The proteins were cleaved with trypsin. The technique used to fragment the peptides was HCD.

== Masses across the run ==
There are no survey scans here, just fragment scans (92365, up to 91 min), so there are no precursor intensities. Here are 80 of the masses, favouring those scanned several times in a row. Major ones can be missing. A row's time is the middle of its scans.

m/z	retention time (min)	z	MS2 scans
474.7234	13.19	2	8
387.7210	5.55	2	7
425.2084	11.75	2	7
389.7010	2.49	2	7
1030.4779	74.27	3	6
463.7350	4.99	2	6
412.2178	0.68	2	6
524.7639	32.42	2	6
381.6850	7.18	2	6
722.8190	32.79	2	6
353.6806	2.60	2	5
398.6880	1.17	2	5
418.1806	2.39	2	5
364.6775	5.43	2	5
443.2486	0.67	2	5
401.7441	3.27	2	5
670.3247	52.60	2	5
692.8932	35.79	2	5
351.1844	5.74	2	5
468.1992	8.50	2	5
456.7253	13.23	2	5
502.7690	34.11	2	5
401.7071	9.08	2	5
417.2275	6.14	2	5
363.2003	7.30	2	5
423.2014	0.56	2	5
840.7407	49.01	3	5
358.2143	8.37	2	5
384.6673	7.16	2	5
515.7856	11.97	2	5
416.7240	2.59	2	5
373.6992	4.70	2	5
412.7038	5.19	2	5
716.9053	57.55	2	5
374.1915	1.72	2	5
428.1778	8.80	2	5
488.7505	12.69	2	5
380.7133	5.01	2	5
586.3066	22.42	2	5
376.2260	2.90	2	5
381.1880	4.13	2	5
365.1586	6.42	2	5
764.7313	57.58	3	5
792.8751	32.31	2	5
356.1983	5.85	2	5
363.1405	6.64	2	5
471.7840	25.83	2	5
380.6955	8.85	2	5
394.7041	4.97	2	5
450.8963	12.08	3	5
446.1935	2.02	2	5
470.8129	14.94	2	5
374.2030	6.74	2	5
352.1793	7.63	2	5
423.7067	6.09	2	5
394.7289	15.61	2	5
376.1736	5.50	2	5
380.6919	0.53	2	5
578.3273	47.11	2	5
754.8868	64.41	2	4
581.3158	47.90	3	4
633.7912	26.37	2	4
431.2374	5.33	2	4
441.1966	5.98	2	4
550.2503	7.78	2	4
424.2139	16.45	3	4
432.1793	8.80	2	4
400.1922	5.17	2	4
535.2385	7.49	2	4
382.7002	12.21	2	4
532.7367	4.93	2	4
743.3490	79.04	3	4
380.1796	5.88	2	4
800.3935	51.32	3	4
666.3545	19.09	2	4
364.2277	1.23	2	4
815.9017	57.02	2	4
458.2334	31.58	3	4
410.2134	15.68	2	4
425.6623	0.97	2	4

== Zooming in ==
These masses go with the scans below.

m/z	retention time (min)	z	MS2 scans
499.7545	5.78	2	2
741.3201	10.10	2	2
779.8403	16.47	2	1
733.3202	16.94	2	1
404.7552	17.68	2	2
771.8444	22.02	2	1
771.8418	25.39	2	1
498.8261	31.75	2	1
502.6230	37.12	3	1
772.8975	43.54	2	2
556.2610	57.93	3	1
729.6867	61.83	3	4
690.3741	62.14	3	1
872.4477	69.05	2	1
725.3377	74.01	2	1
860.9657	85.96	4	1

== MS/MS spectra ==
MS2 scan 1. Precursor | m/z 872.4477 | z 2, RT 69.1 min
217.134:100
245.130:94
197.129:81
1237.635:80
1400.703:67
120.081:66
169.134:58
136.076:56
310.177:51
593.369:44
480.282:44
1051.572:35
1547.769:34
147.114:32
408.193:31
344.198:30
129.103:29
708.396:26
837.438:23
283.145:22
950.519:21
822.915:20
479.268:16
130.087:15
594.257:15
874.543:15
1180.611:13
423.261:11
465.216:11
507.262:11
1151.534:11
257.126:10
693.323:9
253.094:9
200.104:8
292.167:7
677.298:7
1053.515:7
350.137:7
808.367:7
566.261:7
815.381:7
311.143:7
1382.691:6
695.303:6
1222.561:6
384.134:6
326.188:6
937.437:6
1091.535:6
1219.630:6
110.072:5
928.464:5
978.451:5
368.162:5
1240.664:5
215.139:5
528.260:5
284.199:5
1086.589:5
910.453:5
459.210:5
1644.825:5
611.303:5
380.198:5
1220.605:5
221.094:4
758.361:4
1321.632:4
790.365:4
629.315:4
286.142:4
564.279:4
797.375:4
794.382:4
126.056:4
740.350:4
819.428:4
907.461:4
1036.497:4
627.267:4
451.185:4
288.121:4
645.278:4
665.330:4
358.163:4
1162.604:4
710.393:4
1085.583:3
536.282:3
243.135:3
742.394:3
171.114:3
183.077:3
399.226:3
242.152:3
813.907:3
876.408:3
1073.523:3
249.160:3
Shortlist:
1. VPFYGETLEDLGLYK | confident
Labelled peaks: 120.081 (imm F) | 129.103 (y1-H2O) | 130.087 (y1-NH3) | 136.076 (imm Y) | 147.114 (y1) | 169.134 (a2) | 171.114 (internal LG) | 197.129 (b2) | 215.139 (internal TL) | 217.134 (internal PF-CO) | 221.094 (internal YG) | 243.135 (internal LE) | 245.130 (internal PF) | 283.145 (internal FY-CO) | 284.199 (internal LGL) | 286.142 (internal DLG) | 288.121 (internal GET) | 292.167 (y2-H2O) | 310.177 (y2) | 311.143 (internal FY) | 326.188 (b3-H2O) | 344.198 (b3) | 350.137 (internal YGE) | 358.163 (internal LED) | 368.162 (internal FYG) | 399.226 (internal DLGL) | 408.193 (internal PFY) | 423.261 (y3) | 451.185 (internal YGET) | 459.210 (internal TLED) | 465.216 (internal PFYG) | 479.268 (a4) | 480.282 (y4) | 507.262 (b4) | 564.279 (b5) | 593.369 (y5) | 594.257 (internal PFYGE) | 665.330 (a6) | 693.323 (b6) | 695.303 (internal PFYGET) | 708.396 (y6) | 794.382 (b7) | 813.907 (y14-H2O^2) | 819.428 (y7-H2O) | 822.915 (y14^2) | 837.438 (y7) | 907.461 (b8) | 950.519 (y8) | 1036.497 (b9) | 1051.572 (y9) | 1151.534 (b10) | 1162.604 (y10-H2O) | 1180.611 (y10) | 1219.630 (y11-H2O) | 1220.605 (y11-NH3) | 1237.635 (y11) | 1321.632 (b12) | 1382.691 (y12-H2O) | 1400.703 (y12) | 1547.769 (y13) | 1644.825 (y14)

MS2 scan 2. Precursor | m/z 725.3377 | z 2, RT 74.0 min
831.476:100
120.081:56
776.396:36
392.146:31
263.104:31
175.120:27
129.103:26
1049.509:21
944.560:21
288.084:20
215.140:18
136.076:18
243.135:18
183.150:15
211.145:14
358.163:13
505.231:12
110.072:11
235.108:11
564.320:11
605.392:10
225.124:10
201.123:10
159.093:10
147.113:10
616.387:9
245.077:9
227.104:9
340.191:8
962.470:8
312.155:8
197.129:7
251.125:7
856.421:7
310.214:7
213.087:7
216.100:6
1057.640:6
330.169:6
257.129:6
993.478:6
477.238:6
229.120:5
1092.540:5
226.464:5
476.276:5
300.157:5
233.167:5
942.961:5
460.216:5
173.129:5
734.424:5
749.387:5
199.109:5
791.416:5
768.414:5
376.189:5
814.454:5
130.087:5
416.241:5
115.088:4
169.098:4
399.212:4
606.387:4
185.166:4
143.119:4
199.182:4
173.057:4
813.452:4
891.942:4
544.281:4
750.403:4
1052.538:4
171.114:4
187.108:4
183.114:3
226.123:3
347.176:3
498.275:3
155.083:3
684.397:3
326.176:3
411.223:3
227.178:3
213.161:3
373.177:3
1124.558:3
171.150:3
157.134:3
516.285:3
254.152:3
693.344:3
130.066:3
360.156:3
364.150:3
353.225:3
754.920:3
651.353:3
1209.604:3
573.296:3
Shortlist:
1. DGDISWPDFLER | probable
Labelled peaks: 120.081 (imm F) | 159.093 (imm W) | 173.057 (b2) | 175.120 (y1) | 288.084 (b3) | 360.156 (internal PDF) | 376.189 (internal DFL) | 505.231 (internal DFLE) | 564.320 (y4) | 776.396 (y6) | 962.470 (y7) | 1049.509 (y8)

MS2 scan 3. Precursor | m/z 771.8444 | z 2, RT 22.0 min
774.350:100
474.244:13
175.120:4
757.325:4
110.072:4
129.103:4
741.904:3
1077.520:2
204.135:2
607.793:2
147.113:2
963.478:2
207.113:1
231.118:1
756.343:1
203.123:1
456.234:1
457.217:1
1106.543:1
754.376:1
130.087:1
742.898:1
Shortlist:
1. MSAMSSATDNASELK | possible
Labelled peaks: 129.103 (y1-H2O) | 130.087 (y1-NH3) | 147.113 (y1)

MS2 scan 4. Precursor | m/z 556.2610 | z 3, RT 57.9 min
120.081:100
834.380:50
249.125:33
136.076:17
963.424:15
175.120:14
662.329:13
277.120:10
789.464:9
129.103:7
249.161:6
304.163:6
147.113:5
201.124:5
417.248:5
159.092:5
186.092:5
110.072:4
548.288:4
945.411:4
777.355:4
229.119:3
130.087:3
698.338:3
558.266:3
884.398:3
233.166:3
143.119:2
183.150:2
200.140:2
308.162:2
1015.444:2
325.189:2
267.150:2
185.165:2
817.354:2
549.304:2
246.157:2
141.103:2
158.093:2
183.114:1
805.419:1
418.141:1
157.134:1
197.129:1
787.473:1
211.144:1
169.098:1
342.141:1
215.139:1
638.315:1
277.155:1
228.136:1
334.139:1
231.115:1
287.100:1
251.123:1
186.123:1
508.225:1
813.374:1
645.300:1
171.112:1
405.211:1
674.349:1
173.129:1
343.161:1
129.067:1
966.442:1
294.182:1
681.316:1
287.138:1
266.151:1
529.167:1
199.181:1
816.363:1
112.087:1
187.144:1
Shortlist:
1. YLDLFMADHEAWR | confident
Labelled peaks: 110.072 (imm H) | 112.087 (imm R-NH3) | 120.081 (imm F) | 136.076 (imm Y) | 158.093 (y1-NH3) | 159.092 (imm W) | 175.120 (y1) | 249.161 (a2) | 277.155 (b2) | 508.225 (y8^2) | 681.316 (y5-NH3) | 698.338 (y5) | 884.398 (y7) | 1015.444 (y8)

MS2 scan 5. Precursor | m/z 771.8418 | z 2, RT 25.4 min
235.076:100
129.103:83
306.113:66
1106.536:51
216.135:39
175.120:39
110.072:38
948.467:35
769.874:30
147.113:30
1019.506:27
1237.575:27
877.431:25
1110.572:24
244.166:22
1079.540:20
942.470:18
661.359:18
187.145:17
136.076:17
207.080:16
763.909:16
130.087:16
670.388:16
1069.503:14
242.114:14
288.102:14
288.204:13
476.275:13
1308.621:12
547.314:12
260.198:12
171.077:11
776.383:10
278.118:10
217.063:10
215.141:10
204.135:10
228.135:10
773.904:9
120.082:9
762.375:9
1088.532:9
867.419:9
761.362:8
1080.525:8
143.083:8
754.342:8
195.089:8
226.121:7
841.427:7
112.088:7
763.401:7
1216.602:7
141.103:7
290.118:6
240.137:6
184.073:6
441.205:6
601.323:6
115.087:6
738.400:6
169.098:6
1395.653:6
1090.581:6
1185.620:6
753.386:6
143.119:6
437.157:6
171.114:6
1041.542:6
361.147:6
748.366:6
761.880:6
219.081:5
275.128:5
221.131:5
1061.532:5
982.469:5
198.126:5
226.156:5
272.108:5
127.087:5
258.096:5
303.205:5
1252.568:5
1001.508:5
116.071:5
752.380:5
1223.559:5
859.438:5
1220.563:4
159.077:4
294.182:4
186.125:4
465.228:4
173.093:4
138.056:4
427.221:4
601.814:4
Shortlist:
1. MSAMSSATDNASELK | probable
Labelled peaks: 129.103 (y1-H2O) | 130.087 (y1-NH3) | 147.113 (y1) | 219.081 (b2) | 260.198 (y2) | 272.108 (b3-H2O) | 290.118 (b3) | 476.275 (y4) | 547.314 (y5) | 661.359 (y6) | 776.383 (y7) | 877.431 (y8) | 948.467 (y9)

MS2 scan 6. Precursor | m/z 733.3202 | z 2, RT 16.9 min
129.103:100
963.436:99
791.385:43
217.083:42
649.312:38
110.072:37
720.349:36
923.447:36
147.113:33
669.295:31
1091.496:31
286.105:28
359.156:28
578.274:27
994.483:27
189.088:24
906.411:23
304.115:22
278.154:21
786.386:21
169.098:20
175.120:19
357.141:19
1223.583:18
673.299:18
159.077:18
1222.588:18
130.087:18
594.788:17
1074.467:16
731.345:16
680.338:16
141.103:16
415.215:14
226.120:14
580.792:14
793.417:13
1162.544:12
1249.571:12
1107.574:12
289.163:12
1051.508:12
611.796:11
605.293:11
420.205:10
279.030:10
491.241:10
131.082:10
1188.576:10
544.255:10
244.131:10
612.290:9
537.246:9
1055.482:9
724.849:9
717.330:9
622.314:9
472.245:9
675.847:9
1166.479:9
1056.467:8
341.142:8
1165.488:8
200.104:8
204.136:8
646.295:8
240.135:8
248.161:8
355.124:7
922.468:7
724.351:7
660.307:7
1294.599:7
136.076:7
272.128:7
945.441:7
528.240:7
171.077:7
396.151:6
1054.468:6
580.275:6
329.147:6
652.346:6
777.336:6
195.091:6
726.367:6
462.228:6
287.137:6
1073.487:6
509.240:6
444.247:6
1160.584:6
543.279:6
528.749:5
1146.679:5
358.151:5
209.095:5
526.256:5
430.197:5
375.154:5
Shortlist:
1. SESAQGDAAASAMGGR | confident
Labelled peaks: 175.120 (y1) | 189.088 (a2) | 217.083 (b2) | 286.105 (b3-H2O) | 287.137 (internal SAQ) | 289.163 (y3) | 304.115 (b3) | 329.147 (internal DAAA) | 357.141 (b4-H2O) | 375.154 (b4) | 420.205 (y4) | 491.241 (y5) | 537.246 (y12-H2O^2) | 578.274 (y6) | 649.312 (y7) | 720.349 (y8) | 791.385 (y9) | 906.411 (y10) | 963.436 (y11) | 1073.487 (y12-H2O) | 1074.467 (y12-NH3) | 1091.496 (y12) | 1249.571 (y14)

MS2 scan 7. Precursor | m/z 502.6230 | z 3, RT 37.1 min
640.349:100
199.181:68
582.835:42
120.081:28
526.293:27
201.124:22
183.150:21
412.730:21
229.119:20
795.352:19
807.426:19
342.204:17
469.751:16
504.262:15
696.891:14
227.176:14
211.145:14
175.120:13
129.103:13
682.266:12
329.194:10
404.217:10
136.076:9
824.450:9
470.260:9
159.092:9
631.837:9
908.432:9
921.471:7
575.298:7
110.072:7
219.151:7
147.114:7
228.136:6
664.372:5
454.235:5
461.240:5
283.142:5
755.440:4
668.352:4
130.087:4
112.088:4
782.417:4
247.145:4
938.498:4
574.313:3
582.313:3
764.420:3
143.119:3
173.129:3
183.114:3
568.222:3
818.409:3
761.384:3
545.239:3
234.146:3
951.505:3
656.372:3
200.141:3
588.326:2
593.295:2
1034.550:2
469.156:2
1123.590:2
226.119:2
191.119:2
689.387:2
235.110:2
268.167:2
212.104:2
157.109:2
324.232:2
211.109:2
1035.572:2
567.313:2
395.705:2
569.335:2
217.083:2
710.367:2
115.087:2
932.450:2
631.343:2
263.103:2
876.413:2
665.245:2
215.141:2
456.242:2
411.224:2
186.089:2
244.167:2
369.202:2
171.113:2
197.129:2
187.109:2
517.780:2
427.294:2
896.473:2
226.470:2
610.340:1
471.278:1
Shortlist:
1. LIDILNPQNRPGR | confident
Labelled peaks: 112.088 (imm R-NH3) | 157.109 (y1-H2O) | 175.120 (y1) | 199.181 (a2) | 200.141 (internal LN-CO) | 201.124 (internal ID-CO) | 212.104 (internal NP) | 226.119 (internal PQ) | 227.176 (b2) | 228.136 (internal LN) | 229.119 (internal ID) | 329.194 (y3) | 342.204 (b3) | 404.217 (y7-NH3^2) | 412.730 (y7^2) | 461.240 (y8-NH3^2) | 469.751 (y8^2) | 517.780 (y9-NH3^2) | 526.293 (y9^2) | 582.313 (y5-NH3) | 582.835 (y10^2) | 631.343 (y11-H2O^2) | 631.837 (y11-NH3^2) | 640.349 (y11^2) | 696.891 (y12^2) | 710.367 (y6-NH3) | 807.426 (y7-NH3) | 824.450 (y7) | 921.471 (y8-NH3) | 938.498 (y8) | 1034.550 (y9-NH3)

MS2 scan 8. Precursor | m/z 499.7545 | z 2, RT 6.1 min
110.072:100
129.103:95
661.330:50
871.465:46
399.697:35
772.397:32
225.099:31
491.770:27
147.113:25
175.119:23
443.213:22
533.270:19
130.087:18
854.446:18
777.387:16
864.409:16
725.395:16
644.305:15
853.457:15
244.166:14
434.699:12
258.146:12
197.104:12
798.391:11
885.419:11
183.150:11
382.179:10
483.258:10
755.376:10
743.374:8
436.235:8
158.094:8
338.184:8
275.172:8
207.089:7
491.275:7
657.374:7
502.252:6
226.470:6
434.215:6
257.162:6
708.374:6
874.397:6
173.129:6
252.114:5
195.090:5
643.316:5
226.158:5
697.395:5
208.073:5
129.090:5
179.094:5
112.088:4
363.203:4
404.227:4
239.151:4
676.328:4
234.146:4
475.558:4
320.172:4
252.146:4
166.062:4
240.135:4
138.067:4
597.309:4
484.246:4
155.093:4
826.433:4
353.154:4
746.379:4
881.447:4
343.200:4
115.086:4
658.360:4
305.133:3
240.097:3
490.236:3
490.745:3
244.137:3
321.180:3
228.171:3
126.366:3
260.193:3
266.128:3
Shortlist:
1. ISHQEQTR | probable
Labelled peaks: 110.072 (imm H) | 112.088 (imm R-NH3) | 158.094 (y1-NH3) | 173.129 (a2) | 175.119 (y1) | 320.172 (b3-H2O) | 338.184 (b3) | 399.697 (y6^2) | 404.227 (y3) | 434.215 (y7-H2O^2) | 434.699 (y7-NH3^2) | 443.213 (y7^2) | 490.745 (p-H2O^2) | 533.270 (y4) | 643.316 (y5-H2O) | 644.305 (y5-NH3) | 661.330 (y5) | 798.391 (y6) | 885.419 (y7)
Likely co-fragmented peptide: KVDRPEQK, 2+, precursor 500.28. Ions: 147.113 (y1) | 228.171 (b2) | 275.172 (y2) | 343.200 (b3) | 657.374 (y5) | 725.395 (b6) | 772.397 (y6) | 853.457 (b7) | 871.465 (y7)

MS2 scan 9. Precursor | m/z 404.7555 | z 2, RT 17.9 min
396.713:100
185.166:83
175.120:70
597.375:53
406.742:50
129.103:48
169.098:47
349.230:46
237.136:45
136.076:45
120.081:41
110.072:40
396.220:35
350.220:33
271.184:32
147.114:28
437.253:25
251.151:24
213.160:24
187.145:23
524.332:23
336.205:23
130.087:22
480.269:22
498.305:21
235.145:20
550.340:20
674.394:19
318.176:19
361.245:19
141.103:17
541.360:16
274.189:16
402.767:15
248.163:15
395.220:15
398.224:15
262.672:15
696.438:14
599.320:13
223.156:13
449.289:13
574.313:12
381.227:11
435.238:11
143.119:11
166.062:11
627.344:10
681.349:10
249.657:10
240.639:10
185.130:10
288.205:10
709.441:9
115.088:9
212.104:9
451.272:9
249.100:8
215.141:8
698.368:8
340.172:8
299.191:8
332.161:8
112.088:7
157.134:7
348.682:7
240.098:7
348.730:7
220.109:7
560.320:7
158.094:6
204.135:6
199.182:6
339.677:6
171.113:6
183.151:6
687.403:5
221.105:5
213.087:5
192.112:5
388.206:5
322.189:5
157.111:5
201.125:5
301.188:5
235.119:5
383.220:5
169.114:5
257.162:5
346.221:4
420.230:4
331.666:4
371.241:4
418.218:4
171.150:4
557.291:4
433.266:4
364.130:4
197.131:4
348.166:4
Shortlist: unidentified
Some peaks fit a peptide that may have been co-isolated: LVVHITK, 2+, precursor 405.27. Ions: 147.114 (y1) | 213.160 (b2) | 361.245 (y3) | 449.289 (b4) | 498.305 (y4) | 597.375 (y5) | 696.438 (y6)

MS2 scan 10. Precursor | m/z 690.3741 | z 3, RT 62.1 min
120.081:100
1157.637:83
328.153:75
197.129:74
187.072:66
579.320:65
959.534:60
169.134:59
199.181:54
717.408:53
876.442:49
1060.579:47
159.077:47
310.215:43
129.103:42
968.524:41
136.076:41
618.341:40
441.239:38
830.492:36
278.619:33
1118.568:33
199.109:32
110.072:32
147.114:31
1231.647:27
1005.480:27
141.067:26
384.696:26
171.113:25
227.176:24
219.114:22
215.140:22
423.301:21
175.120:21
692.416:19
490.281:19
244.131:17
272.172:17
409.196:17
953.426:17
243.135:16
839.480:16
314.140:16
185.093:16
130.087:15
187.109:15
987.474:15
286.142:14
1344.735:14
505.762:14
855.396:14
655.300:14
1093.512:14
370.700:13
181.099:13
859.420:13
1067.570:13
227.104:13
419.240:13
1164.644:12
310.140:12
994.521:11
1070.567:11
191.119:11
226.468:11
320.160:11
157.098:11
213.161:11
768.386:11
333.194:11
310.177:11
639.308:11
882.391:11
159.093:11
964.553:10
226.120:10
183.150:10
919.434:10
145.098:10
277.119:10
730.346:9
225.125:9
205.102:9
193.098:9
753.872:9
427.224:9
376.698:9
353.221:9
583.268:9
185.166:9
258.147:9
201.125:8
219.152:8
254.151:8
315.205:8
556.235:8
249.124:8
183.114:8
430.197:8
Shortlist:
1. GEVSGVPVILIEPSNHFFK | confident
Labelled peaks: 110.072 (imm H) | 120.081 (imm F) | 129.103 (y1-H2O) | 130.087 (y1-NH3) | 147.114 (y1) | 159.077 (a2) | 187.072 (b2) | 226.120 (internal VSG-H2O) | 244.131 (internal VSG) | 254.151 (internal GVP) | 258.147 (a3) | 286.142 (b3) | 310.215 (internal PVI) | 353.221 (internal GVPV) | 423.301 (internal PVIL) | 427.224 (internal IEPS) | 430.197 (b5) | 583.268 (internal PSNHF) | 859.420 (y7-NH3) | 876.442 (y7) | 987.474 (y8-H2O) | 1005.480 (y8) | 1118.568 (y9) | 1231.647 (y10) | 1344.735 (y11)
Likely co-fragmented peptide: RDHM[Oxidation]VLLEFVTAAGITHGMDELYK, 4+, precursor 691.35. Ions: 310.177 (y2) | 409.196 (b3) | 556.235 (b4) | 655.300 (b5) | 768.386 (b6) | 855.396 (y7)

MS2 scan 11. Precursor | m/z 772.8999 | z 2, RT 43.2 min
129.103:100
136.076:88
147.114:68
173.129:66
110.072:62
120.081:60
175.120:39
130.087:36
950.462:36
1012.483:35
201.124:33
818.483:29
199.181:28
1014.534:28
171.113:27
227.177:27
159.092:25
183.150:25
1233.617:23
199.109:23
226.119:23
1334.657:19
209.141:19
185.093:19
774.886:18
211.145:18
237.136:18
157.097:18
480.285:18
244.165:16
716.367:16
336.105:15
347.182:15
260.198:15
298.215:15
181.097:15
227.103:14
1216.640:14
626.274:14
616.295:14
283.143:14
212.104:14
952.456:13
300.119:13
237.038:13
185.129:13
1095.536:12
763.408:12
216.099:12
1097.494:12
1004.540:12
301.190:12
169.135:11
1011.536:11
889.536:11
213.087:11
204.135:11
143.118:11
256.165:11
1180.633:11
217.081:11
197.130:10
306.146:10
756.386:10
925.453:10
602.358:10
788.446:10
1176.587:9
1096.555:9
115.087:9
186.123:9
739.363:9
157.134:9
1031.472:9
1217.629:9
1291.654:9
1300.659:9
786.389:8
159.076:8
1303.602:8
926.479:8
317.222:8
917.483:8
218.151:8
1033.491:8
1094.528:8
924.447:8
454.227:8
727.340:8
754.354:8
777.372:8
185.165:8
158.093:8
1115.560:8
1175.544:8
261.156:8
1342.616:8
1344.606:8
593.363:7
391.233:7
Shortlist:
1. LPTGGDDAPQIGYIK | confident
Labelled peaks: 129.103 (y1-H2O) | 130.087 (y1-NH3) | 136.076 (imm Y) | 147.114 (y1) | 183.150 (a2) | 211.145 (b2) | 216.099 (internal TGG) | 260.198 (y2) | 480.285 (y4) | 593.363 (y5) | 716.367 (y14^2) | 727.340 (b8) | 818.483 (y7) | 924.447 (a10) | 952.456 (b10) | 1004.540 (y9) | 1176.587 (y11) | 1233.617 (y12) | 1334.657 (y13)

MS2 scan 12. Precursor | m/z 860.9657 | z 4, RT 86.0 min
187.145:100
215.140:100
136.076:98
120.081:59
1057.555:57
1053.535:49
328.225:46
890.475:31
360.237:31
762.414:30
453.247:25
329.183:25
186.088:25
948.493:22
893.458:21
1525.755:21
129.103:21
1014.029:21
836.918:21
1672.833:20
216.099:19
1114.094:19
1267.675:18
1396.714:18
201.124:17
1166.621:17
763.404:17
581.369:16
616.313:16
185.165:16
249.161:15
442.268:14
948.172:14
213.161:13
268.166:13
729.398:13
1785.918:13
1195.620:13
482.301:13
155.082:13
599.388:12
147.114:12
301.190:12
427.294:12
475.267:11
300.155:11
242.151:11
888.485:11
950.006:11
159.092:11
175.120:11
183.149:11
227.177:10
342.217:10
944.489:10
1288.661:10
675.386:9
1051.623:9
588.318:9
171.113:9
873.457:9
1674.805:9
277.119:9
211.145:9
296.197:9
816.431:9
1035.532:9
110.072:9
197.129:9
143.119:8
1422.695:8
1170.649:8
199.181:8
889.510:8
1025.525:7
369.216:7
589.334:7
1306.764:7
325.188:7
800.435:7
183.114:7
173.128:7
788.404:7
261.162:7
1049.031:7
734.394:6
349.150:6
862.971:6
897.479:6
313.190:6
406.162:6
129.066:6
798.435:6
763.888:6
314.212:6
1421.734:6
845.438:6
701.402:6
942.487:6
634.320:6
Shortlist:
1. TLLVTAPGLGQYISGAILFEETLYQSTVDGRK | confident
Labelled peaks: 120.081 (imm F) | 129.066 (internal GA) | 129.103 (y1-H2O) | 136.076 (imm Y) | 143.119 (internal GL-CO) | 147.114 (y1) | 155.082 (internal PG) | 159.092 (y4^3) | 171.113 (internal GL) | 173.128 (internal VT-CO) | 183.114 (internal VT-H2O) | 185.165 (internal LV-CO) | 186.088 (internal GQ) | 187.145 (a2) | 197.129 (b2-H2O) | 199.181 (internal LL-CO) | 201.124 (internal VT) | 213.161 (internal LV) | 215.140 (b2) | 216.099 (internal QS) | 227.177 (internal LL) | 242.151 (internal GAI) | 261.162 (internal LF) | 268.166 (internal PGL) | 277.119 (internal FE) | 325.188 (internal PGLG) | 328.225 (b3) | 329.183 (internal ISGA) | 349.150 (internal GQY) | 360.237 (y3) | 369.216 (internal VTAP) | 406.162 (internal FEE) | 427.294 (b4) | 453.247 (internal PGLGQ) | 475.267 (y4) | 581.369 (b6-H2O) | 599.388 (b6) | 616.313 (internal PGLGQY) | 675.386 (y6) | 762.414 (y7) | 836.918 (y14^2) | 873.457 (y8-NH3) | 890.475 (y8) | 893.458 (y15^2) | 948.172 (y26^3) | 950.006 (y16^2) | 1014.029 (y18^2) | 1035.532 (y9-H2O) | 1049.031 (y19-NH3^2) | 1051.623 (b11) | 1053.535 (y9) | 1057.555 (y19^2) | 1114.094 (y20^2) | 1166.621 (y10) | 1195.620 (y21^2) | 1267.675 (y11) | 1396.714 (y12) | 1421.734 (y26^2) | 1525.755 (y13) | 1672.833 (y14) | 1785.918 (y15)

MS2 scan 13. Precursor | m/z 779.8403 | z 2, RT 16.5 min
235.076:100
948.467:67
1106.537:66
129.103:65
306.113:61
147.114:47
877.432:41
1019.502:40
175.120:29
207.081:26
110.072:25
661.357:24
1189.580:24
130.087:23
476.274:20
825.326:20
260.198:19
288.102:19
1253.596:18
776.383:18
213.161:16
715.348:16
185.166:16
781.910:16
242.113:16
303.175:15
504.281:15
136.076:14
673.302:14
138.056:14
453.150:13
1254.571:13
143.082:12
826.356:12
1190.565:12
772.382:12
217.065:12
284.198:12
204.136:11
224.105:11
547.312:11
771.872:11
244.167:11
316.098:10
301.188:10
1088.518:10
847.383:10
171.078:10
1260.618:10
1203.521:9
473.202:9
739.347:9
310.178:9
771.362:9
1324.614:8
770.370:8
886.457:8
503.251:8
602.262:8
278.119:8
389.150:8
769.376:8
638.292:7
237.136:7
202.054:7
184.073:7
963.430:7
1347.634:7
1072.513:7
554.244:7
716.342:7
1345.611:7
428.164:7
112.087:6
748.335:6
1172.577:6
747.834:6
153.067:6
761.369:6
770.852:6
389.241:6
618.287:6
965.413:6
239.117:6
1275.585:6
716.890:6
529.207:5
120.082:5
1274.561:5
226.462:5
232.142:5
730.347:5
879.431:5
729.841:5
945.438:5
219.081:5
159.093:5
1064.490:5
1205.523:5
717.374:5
Compared with scan 5, this peptide measures about 16.00 Da heavier. Shared peaks include scan 5's y1, y2, y4, y5, y6, y7, y8 and y9. Moved by the same mass: scan 5's b2 to 235.076, b3 to 306.113.
Shortlist:
1. M[Oxidation]SAMSSATDNASELK | confident
Labelled peaks: 129.103 (y1-H2O) | 130.087 (y1-NH3) | 147.114 (y1) | 171.078 (b2-CH4SO) | 207.081 (a2) | 217.065 (b2-H2O) | 235.076 (b2) | 242.113 (b3-CH4SO) | 260.198 (y2) | 278.119 (a3) | 288.102 (b3-H2O) | 306.113 (b3) | 389.241 (y3) | 476.274 (y4) | 547.312 (y5) | 618.287 (y12-H2O^2) | 661.357 (y6) | 776.383 (y7) | 877.432 (y8) | 948.467 (y9) | 1324.614 (y13)

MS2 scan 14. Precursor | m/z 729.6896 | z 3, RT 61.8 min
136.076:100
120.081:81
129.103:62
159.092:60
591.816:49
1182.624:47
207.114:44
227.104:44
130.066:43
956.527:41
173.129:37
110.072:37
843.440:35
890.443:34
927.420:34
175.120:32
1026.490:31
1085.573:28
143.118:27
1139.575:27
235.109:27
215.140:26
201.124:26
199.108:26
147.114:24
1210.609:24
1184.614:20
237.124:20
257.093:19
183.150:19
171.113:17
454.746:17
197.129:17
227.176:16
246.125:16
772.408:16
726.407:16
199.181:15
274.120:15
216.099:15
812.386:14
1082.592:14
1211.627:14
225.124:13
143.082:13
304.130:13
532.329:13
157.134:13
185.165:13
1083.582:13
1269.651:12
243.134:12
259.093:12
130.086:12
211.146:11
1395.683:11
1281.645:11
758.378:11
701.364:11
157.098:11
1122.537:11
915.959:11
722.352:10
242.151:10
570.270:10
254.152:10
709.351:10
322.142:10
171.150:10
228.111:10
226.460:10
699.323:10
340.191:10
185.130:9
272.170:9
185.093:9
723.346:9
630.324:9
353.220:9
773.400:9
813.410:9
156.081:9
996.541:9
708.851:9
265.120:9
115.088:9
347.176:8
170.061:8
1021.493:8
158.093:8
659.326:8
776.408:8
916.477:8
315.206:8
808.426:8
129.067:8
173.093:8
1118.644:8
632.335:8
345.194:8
Shortlist:
1. YASIEEVNAALVDLEEHER | confident
Labelled peaks: 110.072 (imm H) | 136.076 (imm Y) | 158.093 (y1-NH3) | 175.120 (y1) | 207.114 (a2) | 235.109 (b2) | 304.130 (b3-H2O) | 322.142 (b3) | 570.270 (y4) | 812.386 (y6) | 927.420 (y7) | 1026.490 (y8) | 1122.537 (y9-NH3) | 1139.575 (y9) | 1210.609 (y10) | 1281.645 (y11) | 1395.683 (y12)

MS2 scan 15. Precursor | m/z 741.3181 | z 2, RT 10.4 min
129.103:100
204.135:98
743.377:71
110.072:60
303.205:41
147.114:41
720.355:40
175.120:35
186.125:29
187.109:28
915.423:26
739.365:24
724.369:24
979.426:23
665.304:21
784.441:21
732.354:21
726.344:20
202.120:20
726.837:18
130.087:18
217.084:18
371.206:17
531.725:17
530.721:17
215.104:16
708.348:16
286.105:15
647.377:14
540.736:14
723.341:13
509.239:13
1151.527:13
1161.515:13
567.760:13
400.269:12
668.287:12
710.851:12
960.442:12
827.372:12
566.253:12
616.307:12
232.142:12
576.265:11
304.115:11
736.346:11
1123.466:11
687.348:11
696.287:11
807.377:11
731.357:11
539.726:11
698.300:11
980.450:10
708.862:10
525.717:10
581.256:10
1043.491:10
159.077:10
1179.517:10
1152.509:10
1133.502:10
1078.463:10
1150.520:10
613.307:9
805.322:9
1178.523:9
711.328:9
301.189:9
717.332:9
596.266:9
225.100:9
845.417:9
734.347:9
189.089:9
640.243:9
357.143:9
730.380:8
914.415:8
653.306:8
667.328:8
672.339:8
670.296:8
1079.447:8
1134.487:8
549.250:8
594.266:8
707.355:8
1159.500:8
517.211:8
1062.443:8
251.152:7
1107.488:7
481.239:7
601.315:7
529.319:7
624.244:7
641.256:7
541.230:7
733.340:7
Compared with scan 6, this peptide measures about 16.00 Da heavier. Shared peaks include scan 6's b2, b3 and y1. Shifted by that mass: that scan's y6 to 594.266, y7 to 665.304, y8 to 736.346, y9 to 807.377, y11 to 979.426.
Shortlist:
1. SESAQGDAAASAM[Oxidation]GGR | probable
Labelled peaks: 175.120 (y1) | 189.089 (a2) | 217.084 (b2) | 232.142 (y2) | 286.105 (b3-H2O) | 304.115 (b3) | 357.143 (b4-H2O) | 576.265 (y6-H2O) | 581.256 (y13-NH3^2) | 594.266 (y6) | 665.304 (y7) | 672.339 (y8-CH4SO) | 736.346 (y8) | 743.377 (y9-CH4SO) | 807.377 (y9) | 979.426 (y11) | 1043.491 (y12-CH4SO) | 1107.488 (y12) | 1161.515 (y13-NH3) | 1178.523 (y13) | 1179.517 (y13 isotope)

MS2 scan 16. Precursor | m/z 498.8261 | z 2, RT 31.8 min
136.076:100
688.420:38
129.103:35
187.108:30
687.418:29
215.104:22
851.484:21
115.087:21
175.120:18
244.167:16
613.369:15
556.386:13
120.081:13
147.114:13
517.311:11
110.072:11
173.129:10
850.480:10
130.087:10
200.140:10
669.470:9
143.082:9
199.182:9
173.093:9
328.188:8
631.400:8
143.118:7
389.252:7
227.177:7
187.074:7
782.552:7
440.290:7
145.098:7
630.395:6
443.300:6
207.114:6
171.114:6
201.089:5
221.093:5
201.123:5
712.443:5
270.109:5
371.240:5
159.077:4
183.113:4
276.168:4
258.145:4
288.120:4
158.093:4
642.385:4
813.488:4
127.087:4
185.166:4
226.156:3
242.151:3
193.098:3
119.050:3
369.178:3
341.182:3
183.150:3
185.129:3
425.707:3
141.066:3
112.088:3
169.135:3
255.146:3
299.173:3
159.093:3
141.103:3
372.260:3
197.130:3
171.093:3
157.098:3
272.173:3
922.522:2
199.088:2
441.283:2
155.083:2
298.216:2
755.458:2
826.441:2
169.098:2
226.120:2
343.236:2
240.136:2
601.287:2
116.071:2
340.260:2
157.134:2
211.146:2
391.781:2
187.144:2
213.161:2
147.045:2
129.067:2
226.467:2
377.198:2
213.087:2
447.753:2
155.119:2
Shortlist:
1. DVLLLAKPK | confident
Labelled peaks: 129.103 (y1-H2O) | 130.087 (y1-NH3) | 147.114 (y1) | 187.108 (a2) | 215.104 (b2) | 226.156 (y2-H2O) | 244.167 (y2) | 328.188 (b3) | 372.260 (y3) | 391.781 (y7^2) | 443.300 (y4) | 556.386 (y5) | 669.470 (y6) | 782.552 (y7)

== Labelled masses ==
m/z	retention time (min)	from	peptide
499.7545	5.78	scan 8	ISHQEQTR
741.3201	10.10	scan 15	SESAQGDAAASAM[Oxidation]GGR
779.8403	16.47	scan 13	M[Oxidation]SAMSSATDNASELK
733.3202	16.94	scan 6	SESAQGDAAASAMGGR
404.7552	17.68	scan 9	unknown
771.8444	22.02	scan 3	MSAMSSATDNASELK (uncertain)
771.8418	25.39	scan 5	MSAMSSATDNASELK
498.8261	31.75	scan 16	DVLLLAKPK
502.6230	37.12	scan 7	LIDILNPQNRPGR
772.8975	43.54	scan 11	LPTGGDDAPQIGYIK
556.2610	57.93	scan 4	YLDLFMADHEAWR
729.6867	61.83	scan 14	YASIEEVNAALVDLEEHER
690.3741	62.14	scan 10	GEVSGVPVILIEPSNHFFK
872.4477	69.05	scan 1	VPFYGETLEDLGLYK
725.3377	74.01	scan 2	DGDISWPDFLER
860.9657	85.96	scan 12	TLLVTAPGLGQYISGAILFEETLYQSTVDGRK